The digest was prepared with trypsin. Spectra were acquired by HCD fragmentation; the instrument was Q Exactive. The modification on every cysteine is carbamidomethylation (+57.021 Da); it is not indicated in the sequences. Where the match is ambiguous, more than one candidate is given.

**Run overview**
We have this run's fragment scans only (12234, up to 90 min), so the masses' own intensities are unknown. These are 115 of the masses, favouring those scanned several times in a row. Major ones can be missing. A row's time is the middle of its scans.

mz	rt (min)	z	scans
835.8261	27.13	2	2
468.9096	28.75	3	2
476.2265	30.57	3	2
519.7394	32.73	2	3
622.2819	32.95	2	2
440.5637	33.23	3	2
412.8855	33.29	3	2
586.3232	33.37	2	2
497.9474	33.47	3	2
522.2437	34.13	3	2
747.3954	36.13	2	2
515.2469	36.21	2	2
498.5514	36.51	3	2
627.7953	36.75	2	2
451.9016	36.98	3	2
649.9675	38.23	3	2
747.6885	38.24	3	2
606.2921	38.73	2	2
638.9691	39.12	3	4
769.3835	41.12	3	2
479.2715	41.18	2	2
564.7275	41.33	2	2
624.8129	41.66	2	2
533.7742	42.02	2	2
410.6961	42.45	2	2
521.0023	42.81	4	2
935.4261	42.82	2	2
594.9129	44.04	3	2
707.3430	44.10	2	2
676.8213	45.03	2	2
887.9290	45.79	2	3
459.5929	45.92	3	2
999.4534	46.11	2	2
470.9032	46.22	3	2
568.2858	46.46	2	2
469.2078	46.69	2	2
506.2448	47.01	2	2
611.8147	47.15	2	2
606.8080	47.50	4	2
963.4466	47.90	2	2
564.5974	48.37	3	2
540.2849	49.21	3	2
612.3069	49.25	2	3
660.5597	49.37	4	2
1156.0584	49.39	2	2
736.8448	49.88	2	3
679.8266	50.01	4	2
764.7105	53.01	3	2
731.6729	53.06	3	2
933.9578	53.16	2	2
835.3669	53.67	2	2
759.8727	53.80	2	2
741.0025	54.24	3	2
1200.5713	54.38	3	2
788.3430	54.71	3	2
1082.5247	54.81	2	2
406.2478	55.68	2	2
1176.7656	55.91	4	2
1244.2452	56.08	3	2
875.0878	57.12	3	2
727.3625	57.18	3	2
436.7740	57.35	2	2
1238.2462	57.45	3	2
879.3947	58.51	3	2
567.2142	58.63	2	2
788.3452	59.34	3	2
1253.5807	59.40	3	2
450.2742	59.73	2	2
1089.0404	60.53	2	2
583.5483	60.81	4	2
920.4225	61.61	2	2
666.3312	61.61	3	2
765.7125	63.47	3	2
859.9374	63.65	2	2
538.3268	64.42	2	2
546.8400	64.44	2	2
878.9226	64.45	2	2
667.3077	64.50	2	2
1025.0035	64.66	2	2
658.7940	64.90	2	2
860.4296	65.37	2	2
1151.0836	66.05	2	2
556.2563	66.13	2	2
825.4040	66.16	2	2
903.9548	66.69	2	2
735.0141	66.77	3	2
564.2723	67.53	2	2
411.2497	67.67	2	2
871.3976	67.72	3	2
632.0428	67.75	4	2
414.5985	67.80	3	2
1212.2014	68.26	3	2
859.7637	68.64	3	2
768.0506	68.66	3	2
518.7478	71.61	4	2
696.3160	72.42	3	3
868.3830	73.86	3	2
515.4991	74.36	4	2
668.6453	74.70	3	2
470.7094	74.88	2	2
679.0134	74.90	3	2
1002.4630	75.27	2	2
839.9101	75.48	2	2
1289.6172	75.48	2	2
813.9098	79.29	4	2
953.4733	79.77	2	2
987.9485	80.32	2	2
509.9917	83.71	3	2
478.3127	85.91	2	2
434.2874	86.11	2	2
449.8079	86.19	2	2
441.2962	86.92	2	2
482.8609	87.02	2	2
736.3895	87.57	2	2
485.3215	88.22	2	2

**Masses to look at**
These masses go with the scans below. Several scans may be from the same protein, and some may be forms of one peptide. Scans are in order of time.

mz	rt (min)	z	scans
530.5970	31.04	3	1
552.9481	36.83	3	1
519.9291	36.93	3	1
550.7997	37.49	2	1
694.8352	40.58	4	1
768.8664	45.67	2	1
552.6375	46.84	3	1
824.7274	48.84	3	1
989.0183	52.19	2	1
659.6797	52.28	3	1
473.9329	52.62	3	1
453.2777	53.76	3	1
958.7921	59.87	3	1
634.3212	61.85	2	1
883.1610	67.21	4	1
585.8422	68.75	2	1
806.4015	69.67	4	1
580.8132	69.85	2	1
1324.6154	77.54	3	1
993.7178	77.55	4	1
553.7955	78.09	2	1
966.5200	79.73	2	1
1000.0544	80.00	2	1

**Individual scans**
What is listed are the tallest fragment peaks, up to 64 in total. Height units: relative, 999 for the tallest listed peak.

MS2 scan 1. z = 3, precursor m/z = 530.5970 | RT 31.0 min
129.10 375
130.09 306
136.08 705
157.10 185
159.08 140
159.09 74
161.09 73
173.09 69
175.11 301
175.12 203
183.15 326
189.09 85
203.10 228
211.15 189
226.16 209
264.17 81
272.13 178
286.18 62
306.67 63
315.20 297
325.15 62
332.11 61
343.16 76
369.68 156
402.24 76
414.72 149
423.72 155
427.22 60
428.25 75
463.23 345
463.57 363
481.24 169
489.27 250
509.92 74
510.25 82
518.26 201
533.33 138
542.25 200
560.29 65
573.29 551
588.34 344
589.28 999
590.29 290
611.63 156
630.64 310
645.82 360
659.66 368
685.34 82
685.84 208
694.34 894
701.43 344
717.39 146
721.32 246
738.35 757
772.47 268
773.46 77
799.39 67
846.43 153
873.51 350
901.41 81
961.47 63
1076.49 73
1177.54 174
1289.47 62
Ranked matches:
- TTPLTDDEKAEVDR (90%)
Peak annotations: {"a2": 175.11, "y1": 175.12, "b2": 203.10, "int. TDD": 332.11, "y7-H2O^2": 414.72, "y7^2": 423.72, "int. PLTD": 427.22, "int. KAEV": 428.25, "y12^3": 463.23, "y12^3+i": 463.57, "y8^2": 481.24, "y4": 518.26, "int. PLTDD": 542.25, "y10^2": 589.28, "y11^2": 645.82, "y12-H2O^2": 685.34, "y12-NH3^2": 685.84, "y12^2": 694.34, "y6": 717.39, "y7": 846.43, "y8": 961.47, "y9": 1076.49, "y10": 1177.54}

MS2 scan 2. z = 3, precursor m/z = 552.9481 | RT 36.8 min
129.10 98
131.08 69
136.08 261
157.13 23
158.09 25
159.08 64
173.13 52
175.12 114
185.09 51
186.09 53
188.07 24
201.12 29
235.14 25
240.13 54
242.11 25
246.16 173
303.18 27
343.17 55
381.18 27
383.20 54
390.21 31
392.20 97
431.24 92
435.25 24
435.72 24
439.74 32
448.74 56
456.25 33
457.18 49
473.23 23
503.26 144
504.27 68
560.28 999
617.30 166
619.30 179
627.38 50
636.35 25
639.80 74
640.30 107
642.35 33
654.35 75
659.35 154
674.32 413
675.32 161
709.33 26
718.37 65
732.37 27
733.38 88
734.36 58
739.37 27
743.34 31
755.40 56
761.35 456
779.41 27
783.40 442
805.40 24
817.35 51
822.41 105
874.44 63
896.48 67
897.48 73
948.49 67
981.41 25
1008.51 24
Ranked matches:
- ADRLPTELSGGEQQR (99%)
Peak annotations: {"y1-NH3": 158.09, "a2": 159.08, "int. LS-CO": 173.13, "y1": 175.12, "int. LS": 201.12, "y2": 303.18, "y7^2": 381.18, "b7-H2O^2": 383.20, "b7^2": 392.20, "y3": 431.24, "b8-H2O^2": 439.74, "b8^2": 448.74, "b4": 456.25, "y4": 560.28, "y5": 617.30, "b6-H2O": 636.35, "b6": 654.35, "y6": 674.32, "y7-H2O": 743.34, "a7": 755.40, "y7": 761.35, "b7": 783.40, "y8": 874.44, "b8": 896.48, "b8+i": 897.48}

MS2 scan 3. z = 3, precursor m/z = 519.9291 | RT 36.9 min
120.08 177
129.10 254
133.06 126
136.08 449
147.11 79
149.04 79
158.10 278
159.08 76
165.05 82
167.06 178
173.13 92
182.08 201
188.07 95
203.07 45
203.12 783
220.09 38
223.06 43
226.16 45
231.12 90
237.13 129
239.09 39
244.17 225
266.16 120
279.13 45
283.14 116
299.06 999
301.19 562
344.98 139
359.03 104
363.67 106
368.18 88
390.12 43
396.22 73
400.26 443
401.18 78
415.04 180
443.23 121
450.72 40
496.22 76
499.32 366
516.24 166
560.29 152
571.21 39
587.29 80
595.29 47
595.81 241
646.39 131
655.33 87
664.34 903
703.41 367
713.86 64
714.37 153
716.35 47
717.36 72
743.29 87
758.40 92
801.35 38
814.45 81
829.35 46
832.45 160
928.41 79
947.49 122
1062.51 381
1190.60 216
Ranked matches:
- MVHKDDEGFVVGPK (99%)
Peak annotations: {"immonium F": 120.08, "y1-H2O": 129.10, "y1": 147.11, "a2": 203.12, "y2-H2O": 226.16, "b2": 231.12, "int. VH": 237.13, "y2": 244.17, "int. HK": 266.16, "y3": 301.19, "b6^2": 363.67, "b3": 368.18, "y4": 400.26, "y12^3": 443.23, "int. HKDD": 496.22, "y5": 499.32, "y11-NH3^2": 587.29, "y11^2": 595.81, "y6": 646.39, "y12-H2O^2": 655.33, "y12^2": 664.34, "y7": 703.41, "y8-H2O": 814.45, "y8": 832.45, "y9": 947.49, "y10": 1062.51, "y11": 1190.60}

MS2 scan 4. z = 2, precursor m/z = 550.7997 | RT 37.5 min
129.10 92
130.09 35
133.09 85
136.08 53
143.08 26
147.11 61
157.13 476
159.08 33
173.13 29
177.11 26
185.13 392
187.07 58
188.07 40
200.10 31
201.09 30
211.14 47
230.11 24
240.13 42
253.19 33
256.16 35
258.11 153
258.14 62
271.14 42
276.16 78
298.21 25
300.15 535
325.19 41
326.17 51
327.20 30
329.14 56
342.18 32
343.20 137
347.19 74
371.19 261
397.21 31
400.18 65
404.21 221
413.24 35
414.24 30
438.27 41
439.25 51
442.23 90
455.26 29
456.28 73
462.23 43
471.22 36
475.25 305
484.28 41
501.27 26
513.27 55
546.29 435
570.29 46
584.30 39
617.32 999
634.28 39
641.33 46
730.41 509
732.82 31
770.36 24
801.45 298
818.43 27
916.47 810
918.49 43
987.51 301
Ranked matches:
- LADALAAAGAEK (99%)
Peak annotations: {"y1-H2O": 129.10, "y1-NH3": 130.09, "int. AA": 143.08, "y1": 147.11, "a2": 157.13, "int. AD-CO": 159.08, "b2": 185.13, "int. AD": 187.07, "int. AAG": 200.10, "int. AE": 201.09, "int. ALA": 256.16, "int. ADA": 258.11, "y2-H2O": 258.14, "int. AAAG": 271.14, "y2": 276.16, "b3": 300.15, "int. ALAA": 327.20, "int. AGAE": 329.14, "a4": 343.20, "y3": 347.19, "b4": 371.19, "y4": 404.21, "a5": 456.28, "y5": 475.25, "b5": 484.28, "y6": 546.29, "y7": 617.32, "y8": 730.41, "y9": 801.45, "y10": 916.47, "y11": 987.51}

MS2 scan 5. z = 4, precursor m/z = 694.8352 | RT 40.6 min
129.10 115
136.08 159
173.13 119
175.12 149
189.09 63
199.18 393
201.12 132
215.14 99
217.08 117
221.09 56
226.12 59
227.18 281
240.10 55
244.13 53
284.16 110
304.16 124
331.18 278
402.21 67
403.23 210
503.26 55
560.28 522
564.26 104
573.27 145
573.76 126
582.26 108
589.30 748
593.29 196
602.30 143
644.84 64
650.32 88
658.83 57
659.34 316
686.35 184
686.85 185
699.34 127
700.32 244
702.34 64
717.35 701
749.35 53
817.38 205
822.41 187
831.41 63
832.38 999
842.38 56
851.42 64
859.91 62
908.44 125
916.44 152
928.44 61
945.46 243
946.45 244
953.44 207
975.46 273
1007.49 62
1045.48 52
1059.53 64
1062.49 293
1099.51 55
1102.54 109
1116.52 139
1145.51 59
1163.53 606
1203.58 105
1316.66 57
Ranked matches:
- DKDTGKEQSITISEQGNLDQGEVER (98%)
Peak annotations: {"int. SI-CO": 173.13, "y1": 175.12, "int. DT-CO": 189.09, "int. SI": 201.12, "int. IT": 215.14, "int. DT": 217.08, "b2-H2O": 226.12, "b2": 244.13, "y2": 304.16, "y3": 403.23, "b16^3": 573.27, "y5": 589.30, "b11-H2O^2": 593.29, "b11^2": 602.30, "b12-NH3^2": 650.32, "b12^2": 658.83, "y6-H2O": 699.34, "y6-NH3": 700.32, "b13^2": 702.34, "y6": 717.35, "b15-NH3^2": 822.41, "y7": 832.38, "b17^2": 916.44, "y8-NH3": 928.44, "y8": 945.46, "y9": 1059.53, "y10-NH3": 1099.51, "b10": 1102.54, "y10": 1116.52, "b11": 1203.58, "b12": 1316.66}

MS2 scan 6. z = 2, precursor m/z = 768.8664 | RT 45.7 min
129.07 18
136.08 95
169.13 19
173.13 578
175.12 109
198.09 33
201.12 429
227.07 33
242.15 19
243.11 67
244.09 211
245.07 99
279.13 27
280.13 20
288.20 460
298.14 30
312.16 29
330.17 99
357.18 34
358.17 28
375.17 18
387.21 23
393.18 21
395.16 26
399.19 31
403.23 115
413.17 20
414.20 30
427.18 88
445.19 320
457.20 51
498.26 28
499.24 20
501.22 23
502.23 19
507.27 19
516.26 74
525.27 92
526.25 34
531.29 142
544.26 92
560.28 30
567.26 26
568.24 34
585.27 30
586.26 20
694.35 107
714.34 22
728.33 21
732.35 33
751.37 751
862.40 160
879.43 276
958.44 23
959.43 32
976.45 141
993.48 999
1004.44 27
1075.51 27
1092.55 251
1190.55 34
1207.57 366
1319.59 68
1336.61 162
Ranked matches:
- SLEDVNQGYQDLR (99%)
Peak annotations: {"immonium Y": 136.08, "a2": 173.13, "y1": 175.12, "b2": 201.12, "int. ED-H2O": 227.07, "int. NQ": 243.11, "int. QD": 244.09, "int. ED": 245.07, "y2": 288.20, "b3-H2O": 312.16, "b3": 330.17, "int. QDL": 357.18, "y3": 403.23, "b4-H2O": 427.18, "b4": 445.19, "int. DVNQ": 457.20, "a5": 516.26, "b5-H2O": 526.25, "y4": 531.29, "b5": 544.26, "y5": 694.35, "y6": 751.37, "y7-NH3": 862.40, "y7": 879.43, "y8-NH3": 976.45, "y8": 993.48, "y9-NH3": 1075.51, "y9": 1092.55, "y10-NH3": 1190.55, "y10": 1207.57, "y11-NH3": 1319.59, "y11": 1336.61}

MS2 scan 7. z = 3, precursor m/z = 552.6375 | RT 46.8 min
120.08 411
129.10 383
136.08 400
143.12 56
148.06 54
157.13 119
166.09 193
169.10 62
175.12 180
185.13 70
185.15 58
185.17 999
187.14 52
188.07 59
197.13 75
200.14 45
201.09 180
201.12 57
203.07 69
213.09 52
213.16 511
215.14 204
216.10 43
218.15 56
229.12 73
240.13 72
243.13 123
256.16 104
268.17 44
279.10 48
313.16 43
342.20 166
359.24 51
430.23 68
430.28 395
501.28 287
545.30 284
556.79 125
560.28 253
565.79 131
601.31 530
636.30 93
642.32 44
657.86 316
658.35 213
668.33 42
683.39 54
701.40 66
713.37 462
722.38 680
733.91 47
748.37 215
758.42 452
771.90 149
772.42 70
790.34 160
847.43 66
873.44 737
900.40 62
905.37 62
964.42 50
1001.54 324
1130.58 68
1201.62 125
Ranked matches:
- LVEIAEKDGGVDAAIR (99%)
Peak annotations: {"int. IA-CO": 157.13, "y1": 175.12, "int. IA": 185.13, "a2": 185.17, "int. AE": 201.09, "int. VE-CO": 201.12, "b2": 213.16, "int. EI-CO": 215.14, "int. VE": 229.12, "int. EI": 243.13, "int. AAI": 256.16, "b3": 342.20, "y3": 359.24, "y4": 430.28, "y10^2": 501.28, "y5": 545.30, "y11-H2O^2": 556.79, "y11^2": 565.79, "y12^2": 601.31, "y13^2": 657.86, "y7": 701.40, "y14-H2O^2": 713.37, "y14^2": 722.38, "y8": 758.42, "y15^2": 771.90, "y9": 873.44, "y10": 1001.54, "y11": 1130.58, "y12": 1201.62}

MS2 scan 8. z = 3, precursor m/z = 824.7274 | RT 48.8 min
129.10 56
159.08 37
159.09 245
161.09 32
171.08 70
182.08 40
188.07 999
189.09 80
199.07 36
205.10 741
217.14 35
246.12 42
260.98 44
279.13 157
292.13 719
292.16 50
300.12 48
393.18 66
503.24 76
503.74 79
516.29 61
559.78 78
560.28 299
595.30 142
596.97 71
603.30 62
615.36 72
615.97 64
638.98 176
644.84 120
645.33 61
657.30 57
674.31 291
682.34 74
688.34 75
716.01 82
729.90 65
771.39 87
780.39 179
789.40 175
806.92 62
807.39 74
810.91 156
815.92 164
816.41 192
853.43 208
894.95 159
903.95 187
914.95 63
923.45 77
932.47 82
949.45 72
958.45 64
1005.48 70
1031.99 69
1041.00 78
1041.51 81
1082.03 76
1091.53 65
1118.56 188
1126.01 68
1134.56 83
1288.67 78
Ranked matches:
- STNKENPPHIAVSTTAGTGSETSW (99%)
Peak annotations: {"immonium W": 159.09, "a2": 161.09, "b2-H2O": 171.08, "b2": 189.09, "y1": 205.10, "y2": 292.13, "y3": 393.18, "b9^2": 503.24, "b9^2+i": 503.74, "b10^2": 559.78, "b11^2": 595.30, "b12^2": 644.84, "b6": 674.31, "b15-H2O^2": 780.39, "b15^2": 789.40, "b16-H2O^2": 815.92, "b16-NH3^2": 816.41, "b17^2": 853.43, "b18-H2O^2": 894.95, "b18^2": 903.95, "b19^2": 932.47, "b9": 1005.48, "b21-NH3^2": 1031.99, "b22-H2O^2": 1082.03, "b10": 1118.56, "b12": 1288.67}

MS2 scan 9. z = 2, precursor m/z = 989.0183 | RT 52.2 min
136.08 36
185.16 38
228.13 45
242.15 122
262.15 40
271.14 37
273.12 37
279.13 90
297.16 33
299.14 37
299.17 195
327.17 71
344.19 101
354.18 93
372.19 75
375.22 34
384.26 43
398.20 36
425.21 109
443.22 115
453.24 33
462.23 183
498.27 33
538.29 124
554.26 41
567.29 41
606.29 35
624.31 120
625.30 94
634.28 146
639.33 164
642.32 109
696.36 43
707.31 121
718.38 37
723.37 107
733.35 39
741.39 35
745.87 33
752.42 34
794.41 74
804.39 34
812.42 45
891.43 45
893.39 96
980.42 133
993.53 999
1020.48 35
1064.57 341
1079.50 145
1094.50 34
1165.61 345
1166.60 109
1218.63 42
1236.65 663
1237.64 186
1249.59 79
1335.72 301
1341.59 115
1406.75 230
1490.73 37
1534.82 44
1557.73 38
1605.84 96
Ranked matches:
- GSAGVAQAVATAPGSITYVEK (99%)
Peak annotations: {"immonium Y": 136.08, "int. AGV": 228.13, "int. AVA": 242.15, "int. AQA": 271.14, "b4": 273.12, "int. VAQ": 299.17, "int. TAPG": 327.17, "a5": 344.19, "b5-H2O": 354.18, "b5": 372.19, "y3": 375.22, "b6-H2O": 425.21, "b6": 443.22, "y4": 538.29, "b7-NH3": 554.26, "b8-H2O": 624.31, "b8-NH3": 625.30, "y5": 639.33, "b8": 642.32, "b9-H2O": 723.37, "b9": 741.39, "y6": 752.42, "b10-H2O": 794.41, "b10": 812.42, "y9": 993.53, "y10": 1064.57, "y11": 1165.61, "y12-H2O": 1218.63, "y12": 1236.65, "y13": 1335.72, "y14": 1406.75, "y15": 1534.82, "y16": 1605.84}

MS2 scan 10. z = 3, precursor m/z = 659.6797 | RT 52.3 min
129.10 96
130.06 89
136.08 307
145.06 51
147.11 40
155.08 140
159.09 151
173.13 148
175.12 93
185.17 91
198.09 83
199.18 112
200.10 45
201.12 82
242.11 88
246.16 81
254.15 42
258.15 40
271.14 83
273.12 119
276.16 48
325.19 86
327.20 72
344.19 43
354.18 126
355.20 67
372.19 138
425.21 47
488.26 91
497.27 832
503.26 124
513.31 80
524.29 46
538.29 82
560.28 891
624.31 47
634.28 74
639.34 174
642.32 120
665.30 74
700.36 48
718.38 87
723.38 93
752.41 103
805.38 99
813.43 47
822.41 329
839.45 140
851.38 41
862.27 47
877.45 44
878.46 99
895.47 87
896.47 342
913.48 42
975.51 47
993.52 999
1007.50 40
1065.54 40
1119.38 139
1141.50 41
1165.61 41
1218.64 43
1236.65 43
The same neutral mass as scan 9, in a different charge state and at about the same time. Recurring here: that scan's b4, b5, b8, y4, y5, y9, y11 and y12.
Ranked matches:
- GSAGVAQAVATAPGSITYVEK (99%)
Peak annotations: {"y1-H2O": 129.10, "immonium Y": 136.08, "b2": 145.06, "y1": 147.11, "int. PG": 155.08, "int. SI-CO": 173.13, "b3-H2O": 198.09, "int. AQ": 200.10, "int. SI": 201.12, "int. PGS": 242.11, "y2-H2O": 258.15, "int. AQA": 271.14, "b4": 273.12, "y2": 276.16, "a5": 344.19, "b5-H2O": 354.18, "b5": 372.19, "b6-H2O": 425.21, "y9-H2O^2": 488.26, "y9^2": 497.27, "y4": 538.29, "b8-H2O": 624.31, "y5": 639.34, "b8": 642.32, "b9-H2O": 723.38, "y7": 839.45, "y8-H2O": 878.46, "b11-H2O": 895.47, "y8": 896.47, "b11": 913.48, "y9-H2O": 975.51, "y9": 993.52, "y11": 1165.61, "y12-H2O": 1218.64, "y12": 1236.65}

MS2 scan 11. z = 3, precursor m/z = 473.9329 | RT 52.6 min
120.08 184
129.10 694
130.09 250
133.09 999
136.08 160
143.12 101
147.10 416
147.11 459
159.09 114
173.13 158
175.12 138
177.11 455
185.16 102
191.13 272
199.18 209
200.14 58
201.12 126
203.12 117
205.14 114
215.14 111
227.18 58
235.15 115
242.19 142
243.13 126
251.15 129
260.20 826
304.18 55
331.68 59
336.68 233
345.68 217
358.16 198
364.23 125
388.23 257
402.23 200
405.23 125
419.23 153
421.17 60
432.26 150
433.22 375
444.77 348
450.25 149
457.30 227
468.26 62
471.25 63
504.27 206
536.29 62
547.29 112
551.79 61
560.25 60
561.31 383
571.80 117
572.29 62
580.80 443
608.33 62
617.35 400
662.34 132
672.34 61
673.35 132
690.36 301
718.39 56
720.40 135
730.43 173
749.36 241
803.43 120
Ranked matches:
- RFEKELLEDLK (99%)
Peak annotations: {"immonium F": 120.08, "y1-H2O": 129.10, "y1-NH3": 130.09, "y1": 147.11, "int. LL-CO": 199.18, "int. EL-CO": 215.14, "int. LL": 227.18, "y2-H2O": 242.19, "int. EL": 243.13, "y2": 260.20, "b2": 304.18, "b5-H2O^2": 336.68, "b5^2": 345.68, "int. LED": 358.16, "b6^2": 402.23, "a3": 405.23, "b3": 433.22, "b7-NH3^2": 450.25, "prec-NH3^3": 468.26, "int. LLED": 471.25, "y4": 504.27, "b4": 561.31, "b9-H2O^2": 571.80, "b9-NH3^2": 572.29, "b9^2": 580.80, "y5": 617.35, "b5": 690.36, "y6": 730.43, "b6": 803.43}

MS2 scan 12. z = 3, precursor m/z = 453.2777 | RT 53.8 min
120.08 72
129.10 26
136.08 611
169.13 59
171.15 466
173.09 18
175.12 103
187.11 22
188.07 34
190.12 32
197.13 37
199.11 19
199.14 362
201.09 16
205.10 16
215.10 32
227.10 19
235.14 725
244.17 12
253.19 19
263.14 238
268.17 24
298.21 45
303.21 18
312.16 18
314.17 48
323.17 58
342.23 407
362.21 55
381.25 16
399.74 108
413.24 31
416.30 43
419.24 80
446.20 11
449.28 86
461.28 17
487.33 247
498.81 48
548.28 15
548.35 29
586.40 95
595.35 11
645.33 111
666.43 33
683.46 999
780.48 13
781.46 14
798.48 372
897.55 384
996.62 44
Ranked matches:
- YVVVVDPVALKR (99%)
Peak annotations: {"immonium Y": 136.08, "int. PV-CO": 169.13, "int. VV-CO": 171.15, "y1": 175.12, "int. VD-CO": 187.11, "int. PV": 197.13, "int. VV": 199.14, "int. VD": 215.10, "a2": 235.14, "y4^2": 244.17, "b2": 263.14, "int. PVA": 268.17, "int. VVV": 298.21, "y2": 303.21, "int. VDP": 312.16, "int. VVD": 314.17, "y6^2": 342.23, "b3": 362.21, "int. PVAL": 381.25, "y7^2": 399.74, "int. VVVD": 413.24, "y3": 416.30, "y8^2": 449.28, "b4": 461.28, "y4": 487.33, "y9^2": 498.81, "y5": 586.40, "y6-NH3": 666.43, "y6": 683.46, "y7-H2O": 780.48, "y7-NH3": 781.46, "y7": 798.48, "y8": 897.55, "y9": 996.62}

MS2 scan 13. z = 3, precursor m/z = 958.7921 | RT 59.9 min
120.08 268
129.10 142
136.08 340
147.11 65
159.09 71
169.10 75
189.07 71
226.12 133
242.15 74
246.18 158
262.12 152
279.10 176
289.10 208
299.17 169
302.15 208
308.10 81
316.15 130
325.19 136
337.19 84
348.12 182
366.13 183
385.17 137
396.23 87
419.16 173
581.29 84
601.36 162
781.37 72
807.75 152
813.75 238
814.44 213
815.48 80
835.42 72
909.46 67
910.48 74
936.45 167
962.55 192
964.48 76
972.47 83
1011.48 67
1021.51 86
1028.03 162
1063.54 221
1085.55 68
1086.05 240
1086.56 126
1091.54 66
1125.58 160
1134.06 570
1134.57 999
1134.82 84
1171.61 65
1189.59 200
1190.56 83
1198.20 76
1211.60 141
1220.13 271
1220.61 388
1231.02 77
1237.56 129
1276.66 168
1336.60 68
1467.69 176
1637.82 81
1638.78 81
Ranked matches:
- ATFCQPQVASFGLTEEQAKAEGYDVK (90%)
Peak annotations: {"immonium F": 120.08, "y1-H2O": 129.10, "immonium Y": 136.08, "y1": 147.11, "y2": 246.18, "int. QVA": 299.17, "b3-H2O": 302.15, "int. PQV": 325.19, "int. PQVA": 396.23, "y5": 581.29, "y7": 781.37, "y8": 909.46, "y17^2": 936.45, "y19^2": 1021.51, "y20^2": 1085.55, "y10-NH3": 1091.54, "y21^2": 1134.06, "y21^2+i": 1134.57, "y22-NH3^2": 1189.59, "b11": 1237.56, "y13": 1467.69, "y15": 1637.82}

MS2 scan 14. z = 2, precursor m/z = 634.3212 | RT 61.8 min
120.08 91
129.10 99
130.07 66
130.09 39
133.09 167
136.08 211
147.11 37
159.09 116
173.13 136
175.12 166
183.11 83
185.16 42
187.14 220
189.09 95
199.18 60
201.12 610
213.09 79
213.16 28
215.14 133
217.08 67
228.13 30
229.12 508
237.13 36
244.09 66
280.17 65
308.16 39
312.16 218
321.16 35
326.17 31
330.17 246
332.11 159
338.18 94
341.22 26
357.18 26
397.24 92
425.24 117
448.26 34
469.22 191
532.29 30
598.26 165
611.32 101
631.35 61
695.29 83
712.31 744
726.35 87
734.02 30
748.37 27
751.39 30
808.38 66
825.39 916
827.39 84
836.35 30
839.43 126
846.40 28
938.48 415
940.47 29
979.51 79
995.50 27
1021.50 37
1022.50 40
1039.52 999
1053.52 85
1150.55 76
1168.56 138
Ranked matches:
- VETLLNEMYR (99%)
Peak annotations: {"immonium Y": 136.08, "y1": 175.12, "int. TL-CO": 187.14, "a2": 201.12, "int. TL": 215.14, "int. LN": 228.13, "b2": 229.12, "int. NE": 244.09, "b3-H2O": 312.16, "y2-NH3": 321.16, "b3": 330.17, "y2": 338.18, "int. LLN": 341.22, "int. LNE": 357.18, "b4-H2O": 425.24, "y3": 469.22, "y4": 598.26, "y5-NH3": 695.29, "y5": 712.31, "y6": 825.39, "y7": 938.48, "y8-H2O": 1021.50, "y8-NH3": 1022.50, "y8": 1039.52, "y9-H2O": 1150.55, "y9": 1168.56}

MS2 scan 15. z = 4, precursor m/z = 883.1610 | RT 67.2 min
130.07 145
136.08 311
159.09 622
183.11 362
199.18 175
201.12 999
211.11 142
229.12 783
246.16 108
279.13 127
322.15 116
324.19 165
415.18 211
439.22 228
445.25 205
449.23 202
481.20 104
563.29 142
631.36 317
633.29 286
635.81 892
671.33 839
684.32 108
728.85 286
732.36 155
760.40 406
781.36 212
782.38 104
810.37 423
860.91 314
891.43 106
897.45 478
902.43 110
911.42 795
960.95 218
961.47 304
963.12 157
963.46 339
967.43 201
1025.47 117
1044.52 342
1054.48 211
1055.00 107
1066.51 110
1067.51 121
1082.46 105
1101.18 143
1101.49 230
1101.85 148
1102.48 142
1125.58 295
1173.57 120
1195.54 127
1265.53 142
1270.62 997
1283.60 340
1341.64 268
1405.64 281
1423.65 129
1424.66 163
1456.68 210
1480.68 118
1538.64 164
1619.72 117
Ranked matches:
- EVLDADPSHPYAQWVTTYDAPEFHESVAQAR (99%)
Peak annotations: {"immonium Y": 136.08, "immonium W": 159.09, "a2": 201.12, "b2-H2O": 211.11, "b2": 229.12, "y2": 246.16, "int. PSH": 322.15, "b3-H2O": 324.19, "int. LDAD": 415.18, "b4-H2O": 439.22, "y4": 445.25, "y8^2": 449.23, "int. TTYD": 481.20, "y6": 631.36, "y11^2": 635.81, "y12^2": 671.33, "y13^2": 728.85, "y7": 760.40, "y14^2": 810.37, "y15^2": 860.91, "y8": 897.45, "y16-H2O^2": 902.43, "y16^2": 911.42, "y17^2": 960.95, "y25^3": 963.12, "y25^3+i": 963.46, "y9": 1044.52, "y29^3": 1101.18, "y10": 1173.57, "y11": 1270.62, "y22^2": 1283.60, "y12": 1341.64, "b13-H2O": 1405.64, "b13": 1423.65, "b13+i": 1424.66, "y13": 1456.68, "y14": 1619.72}

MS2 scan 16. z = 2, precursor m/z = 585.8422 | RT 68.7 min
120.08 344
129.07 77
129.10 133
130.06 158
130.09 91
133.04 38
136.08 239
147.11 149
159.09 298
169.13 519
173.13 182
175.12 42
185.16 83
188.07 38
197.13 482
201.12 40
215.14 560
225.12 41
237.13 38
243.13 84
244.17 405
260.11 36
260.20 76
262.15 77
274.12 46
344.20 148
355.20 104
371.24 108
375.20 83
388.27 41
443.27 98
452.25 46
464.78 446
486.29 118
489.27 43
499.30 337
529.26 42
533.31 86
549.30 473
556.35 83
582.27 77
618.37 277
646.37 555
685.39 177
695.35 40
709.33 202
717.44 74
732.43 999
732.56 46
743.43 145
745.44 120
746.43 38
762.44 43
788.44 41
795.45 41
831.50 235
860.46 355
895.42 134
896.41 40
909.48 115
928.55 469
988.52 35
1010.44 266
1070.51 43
Ranked matches:
- EIPVFVLEPK (99%)
Peak annotations: {"immonium F": 120.08, "y1-H2O": 129.10, "y1-NH3": 130.09, "y1": 147.11, "a2": 215.14, "b2-H2O": 225.12, "b2": 243.13, "y2": 244.17, "int. PVF": 344.20, "y3-H2O": 355.20, "int. PVFV": 443.27, "y8^2": 464.78, "y4": 486.29, "int. FVLE": 489.27, "int. PVFVL": 556.35, "b6": 685.39, "y6": 732.43, "y7": 831.50, "y8": 928.55}

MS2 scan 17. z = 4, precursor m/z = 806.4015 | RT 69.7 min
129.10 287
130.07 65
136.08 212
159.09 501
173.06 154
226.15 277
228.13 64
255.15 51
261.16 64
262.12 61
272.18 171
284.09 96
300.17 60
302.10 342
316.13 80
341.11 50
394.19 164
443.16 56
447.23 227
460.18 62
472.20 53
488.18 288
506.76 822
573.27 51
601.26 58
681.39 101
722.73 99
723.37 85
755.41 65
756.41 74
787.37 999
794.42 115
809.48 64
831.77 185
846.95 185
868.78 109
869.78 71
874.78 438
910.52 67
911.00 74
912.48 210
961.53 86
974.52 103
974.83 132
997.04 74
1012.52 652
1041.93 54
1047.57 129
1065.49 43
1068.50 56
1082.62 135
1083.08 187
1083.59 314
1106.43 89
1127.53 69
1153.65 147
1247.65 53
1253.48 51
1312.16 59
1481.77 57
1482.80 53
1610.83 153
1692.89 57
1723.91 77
Ranked matches:
- DGEWIENDVATATKPELILDPKPGADGTNR (99%)
Peak annotations: {"immonium W": 159.09, "b2": 173.06, "int. KP": 226.15, "int. WI-CO": 272.18, "b3-H2O": 284.09, "int. WI": 300.17, "b3": 302.10, "int. EW": 316.13, "y8^2": 394.19, "y4": 447.23, "a4": 460.18, "int. IEND": 472.20, "b4": 488.18, "y10^2": 506.76, "a5": 573.27, "b5": 601.26, "int. PELILD": 681.39, "y22^3": 755.41, "y8": 787.37, "y24^3": 831.77, "y16^2": 846.95, "y25^3": 874.78, "y17^2": 911.00, "y26^3": 912.48, "y18^2": 961.53, "y19^2": 997.04, "y10": 1012.52, "y20^2": 1047.57, "y21^2": 1083.08, "y21^2+i": 1083.59, "y11": 1127.53, "y16": 1692.89}

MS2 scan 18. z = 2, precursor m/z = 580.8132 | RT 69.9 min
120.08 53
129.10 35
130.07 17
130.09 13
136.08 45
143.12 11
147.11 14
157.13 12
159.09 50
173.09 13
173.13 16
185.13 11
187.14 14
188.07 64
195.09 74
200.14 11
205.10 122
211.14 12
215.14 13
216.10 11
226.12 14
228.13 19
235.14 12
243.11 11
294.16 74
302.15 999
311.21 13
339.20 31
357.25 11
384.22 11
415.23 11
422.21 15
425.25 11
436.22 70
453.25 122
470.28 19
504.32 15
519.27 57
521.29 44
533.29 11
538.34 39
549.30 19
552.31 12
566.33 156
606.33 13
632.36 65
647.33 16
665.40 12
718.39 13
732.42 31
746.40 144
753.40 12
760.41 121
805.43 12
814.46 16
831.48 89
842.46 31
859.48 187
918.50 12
Ranked matches:
- GHVPGAINIPW (99%)
Peak annotations: {"int. AI-CO": 157.13, "immonium W": 159.09, "int. AI": 185.13, "b2": 195.09, "int. IN-CO": 200.14, "y1": 205.10, "int. IP": 211.14, "int. PGA": 226.12, "int. IN": 228.13, "b3": 294.16, "y2": 302.15, "int. PGAI": 339.20, "y3": 415.23, "int. PGAIN": 453.25, "b6": 519.27, "y10^2": 552.31, "int. PGAINI": 566.33, "b7": 632.36, "b8": 746.40, "y7-NH3": 753.40, "a9": 831.48, "b9-NH3": 842.46, "b9": 859.48}

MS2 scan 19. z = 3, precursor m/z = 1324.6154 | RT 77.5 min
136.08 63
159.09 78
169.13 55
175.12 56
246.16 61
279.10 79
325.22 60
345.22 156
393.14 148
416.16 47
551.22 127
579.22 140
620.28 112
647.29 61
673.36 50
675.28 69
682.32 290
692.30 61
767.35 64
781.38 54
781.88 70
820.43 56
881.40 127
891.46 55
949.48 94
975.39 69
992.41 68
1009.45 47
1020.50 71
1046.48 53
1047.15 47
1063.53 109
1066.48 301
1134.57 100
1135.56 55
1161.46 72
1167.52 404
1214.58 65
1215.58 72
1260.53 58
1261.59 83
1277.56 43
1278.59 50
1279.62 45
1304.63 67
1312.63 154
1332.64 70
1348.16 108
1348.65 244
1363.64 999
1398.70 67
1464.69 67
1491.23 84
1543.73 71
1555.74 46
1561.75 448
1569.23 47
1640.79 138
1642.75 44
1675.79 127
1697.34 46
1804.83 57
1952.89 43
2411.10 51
Ranked matches:
- YDNWIGNEWVAPVKGQYFENPTPVTGQNFCDVAR (99%)
Peak annotations: {"immonium Y": 136.08, "immonium W": 159.09, "y1": 175.12, "y2": 246.16, "b2": 279.10, "int. PVK": 325.22, "y3": 345.22, "b3": 393.14, "int. DNW": 416.16, "a4": 551.22, "b4": 579.22, "y5": 620.28, "int. PVKGQY": 673.36, "b5-NH3": 675.28, "y12^2": 682.32, "b5": 692.30, "y6": 767.35, "y14^2": 781.38, "y14^2+i": 781.88, "y7": 881.40, "b8-NH3": 975.39, "b8": 992.41, "y8": 1009.45, "y9": 1066.48, "b9-NH3": 1161.46, "y10": 1167.52, "y21^2": 1214.58, "b10-NH3": 1260.53, "b10": 1277.56, "y23^2": 1312.63, "y24^2": 1348.16, "y12": 1363.64, "y13": 1464.69, "y14-H2O": 1543.73, "y14": 1561.75, "y29^2": 1640.79, "y15": 1675.79, "y16": 1804.83, "b20": 2411.10}

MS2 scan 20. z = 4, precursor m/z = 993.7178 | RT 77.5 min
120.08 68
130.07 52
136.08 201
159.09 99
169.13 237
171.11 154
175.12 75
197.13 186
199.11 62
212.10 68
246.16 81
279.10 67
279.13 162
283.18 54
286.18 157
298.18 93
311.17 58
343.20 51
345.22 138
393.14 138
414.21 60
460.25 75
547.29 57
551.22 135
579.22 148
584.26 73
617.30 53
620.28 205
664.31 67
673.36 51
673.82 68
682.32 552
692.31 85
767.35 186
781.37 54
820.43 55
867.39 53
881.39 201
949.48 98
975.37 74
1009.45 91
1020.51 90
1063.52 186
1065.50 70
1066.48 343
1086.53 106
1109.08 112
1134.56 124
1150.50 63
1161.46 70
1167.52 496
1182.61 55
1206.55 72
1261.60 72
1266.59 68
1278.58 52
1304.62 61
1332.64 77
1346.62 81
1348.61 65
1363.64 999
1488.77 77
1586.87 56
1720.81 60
Same neutral mass as scan 19, at another charge and at about the same time. Recurring here: scan 19's y6, y7, y8, y9, y10, y12, y12^2 and y14^2.
Ranked matches:
- YDNWIGNEWVAPVKGQYFENPTPVTGQNFCDVAR (99%)
Peak annotations: {"immonium F": 120.08, "immonium Y": 136.08, "immonium W": 159.09, "int. PV-CO": 169.13, "int. IG": 171.11, "y1": 175.12, "int. PV": 197.13, "int. PT": 199.11, "int. NP": 212.10, "y2": 246.16, "b2": 279.10, "int. TPV": 298.18, "y3": 345.22, "b3": 393.14, "int. NWI": 414.21, "y4": 460.25, "a4": 551.22, "b4": 579.22, "y10^2": 584.26, "y5": 620.28, "a5": 664.31, "y12-NH3^2": 673.82, "y12^2": 682.32, "b5": 692.31, "y6": 767.35, "y14^2": 781.37, "y7": 881.39, "b8-NH3": 975.37, "y8": 1009.45, "y9": 1066.48, "b9-NH3": 1161.46, "y10": 1167.52, "y11": 1266.59, "y12-NH3": 1346.62, "b11": 1348.61, "y12": 1363.64}

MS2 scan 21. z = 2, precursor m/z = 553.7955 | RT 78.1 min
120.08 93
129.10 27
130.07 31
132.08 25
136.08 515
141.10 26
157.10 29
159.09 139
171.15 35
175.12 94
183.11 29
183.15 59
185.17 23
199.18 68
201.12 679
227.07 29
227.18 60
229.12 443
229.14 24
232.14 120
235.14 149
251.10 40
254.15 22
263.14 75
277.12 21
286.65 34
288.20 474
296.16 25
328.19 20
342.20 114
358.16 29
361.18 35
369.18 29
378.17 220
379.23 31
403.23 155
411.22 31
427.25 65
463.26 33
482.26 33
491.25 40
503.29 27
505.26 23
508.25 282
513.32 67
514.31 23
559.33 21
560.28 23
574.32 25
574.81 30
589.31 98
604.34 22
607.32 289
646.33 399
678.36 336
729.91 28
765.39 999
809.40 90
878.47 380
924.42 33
Ranked matches:
- DLLSAVFEGR (99%)
Peak annotations: {"immonium F": 120.08, "y1": 175.12, "int. LL-CO": 199.18, "a2": 201.12, "int. LL": 227.18, "b2": 229.12, "y2": 232.14, "int. FE": 277.12, "b3": 342.20, "y3": 361.18, "b4-H2O": 411.22, "b5-H2O": 482.26, "y4": 508.25, "y5-H2O": 589.31, "y5": 607.32, "y6": 678.36, "y7": 765.39, "y8": 878.47}

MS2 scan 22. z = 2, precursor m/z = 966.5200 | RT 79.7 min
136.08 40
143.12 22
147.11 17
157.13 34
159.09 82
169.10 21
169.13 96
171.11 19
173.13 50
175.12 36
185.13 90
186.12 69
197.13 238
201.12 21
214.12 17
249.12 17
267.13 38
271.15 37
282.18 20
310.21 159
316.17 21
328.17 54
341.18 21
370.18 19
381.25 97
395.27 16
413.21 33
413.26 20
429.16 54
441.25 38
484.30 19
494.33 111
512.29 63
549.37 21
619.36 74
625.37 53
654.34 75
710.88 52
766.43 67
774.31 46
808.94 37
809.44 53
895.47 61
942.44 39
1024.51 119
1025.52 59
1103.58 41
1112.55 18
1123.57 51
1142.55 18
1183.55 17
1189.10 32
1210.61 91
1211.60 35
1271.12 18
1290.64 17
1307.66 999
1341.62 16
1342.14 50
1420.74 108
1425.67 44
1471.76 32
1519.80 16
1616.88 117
Ranked matches:
- ALMPVLPSVEEFPYAIR (99%)
Peak annotations: {"immonium Y": 136.08, "a2": 157.13, "int. PV-CO": 169.13, "y1": 175.12, "b2": 185.13, "int. PV": 197.13, "int. PVL": 310.21, "b3": 316.17, "int. MPV": 328.17, "int. LMPV": 441.25, "b5": 512.29, "y5": 619.36, "b6": 625.37, "y11^2": 654.34, "y12^2": 710.88, "y6": 766.43, "y14^2": 808.94, "y14^2+i": 809.44, "y7": 895.47, "y8": 1024.51, "y9": 1123.57, "y10": 1210.61, "y11-NH3": 1290.64, "y11": 1307.66, "y12": 1420.74, "y13": 1519.80, "y14": 1616.88}

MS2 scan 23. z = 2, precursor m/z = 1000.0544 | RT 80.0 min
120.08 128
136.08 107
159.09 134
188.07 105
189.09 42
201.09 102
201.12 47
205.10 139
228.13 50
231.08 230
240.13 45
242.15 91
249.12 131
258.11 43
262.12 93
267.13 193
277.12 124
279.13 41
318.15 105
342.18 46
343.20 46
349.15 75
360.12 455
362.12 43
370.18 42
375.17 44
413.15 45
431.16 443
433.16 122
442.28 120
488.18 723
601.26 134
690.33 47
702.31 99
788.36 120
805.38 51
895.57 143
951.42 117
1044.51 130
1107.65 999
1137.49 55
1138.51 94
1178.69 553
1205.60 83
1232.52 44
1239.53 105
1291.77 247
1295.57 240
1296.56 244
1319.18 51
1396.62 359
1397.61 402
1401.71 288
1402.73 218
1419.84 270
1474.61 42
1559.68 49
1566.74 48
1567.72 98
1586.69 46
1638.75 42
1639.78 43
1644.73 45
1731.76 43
Ranked matches:
- FEVGFGALAPDLQVIAPVR (90%)
Peak annotations: {"immonium F": 120.08, "int. GAL": 242.15, "a2": 249.12, "int. GFG": 262.12, "b2": 277.12, "y4": 442.28, "b7-H2O": 690.33, "y8": 895.57, "y10": 1107.65, "y11": 1178.69, "y12": 1291.77, "y14": 1419.84}

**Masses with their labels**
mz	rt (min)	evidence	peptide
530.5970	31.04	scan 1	TTPLTDDEKAEVDR
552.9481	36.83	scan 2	ADRLPTELSGGEQQR
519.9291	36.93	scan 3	MVHKDDEGFVVGPK
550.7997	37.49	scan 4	LADALAAAGAEK
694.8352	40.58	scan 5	DKDTGKEQSITISEQGNLDQGEVER
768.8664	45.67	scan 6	SLEDVNQGYQDLR
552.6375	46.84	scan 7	LVEIAEKDGGVDAAIR
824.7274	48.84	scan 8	STNKENPPHIAVSTTAGTGSETSW
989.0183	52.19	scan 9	GSAGVAQAVATAPGSITYVEK
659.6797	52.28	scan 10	GSAGVAQAVATAPGSITYVEK
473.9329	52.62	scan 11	RFEKELLEDLK
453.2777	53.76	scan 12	YVVVVDPVALKR
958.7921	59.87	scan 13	ATFCQPQVASFGLTEEQAKAEGYDVK
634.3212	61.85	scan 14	VETLLNEMYR
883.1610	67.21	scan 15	EVLDADPSHPYAQWVTTYDAPEFHESVAQAR
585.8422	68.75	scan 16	EIPVFVLEPK
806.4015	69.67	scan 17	DGEWIENDVATATKPELILDPKPGADGTNR
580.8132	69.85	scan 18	GHVPGAINIPW
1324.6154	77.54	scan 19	YDNWIGNEWVAPVKGQYFENPTPVTGQNFCDVAR
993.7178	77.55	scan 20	YDNWIGNEWVAPVKGQYFENPTPVTGQNFCDVAR
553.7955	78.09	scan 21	DLLSAVFEGR
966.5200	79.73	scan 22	ALMPVLPSVEEFPYAIR
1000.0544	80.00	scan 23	FEVGFGALAPDLQVIAPVR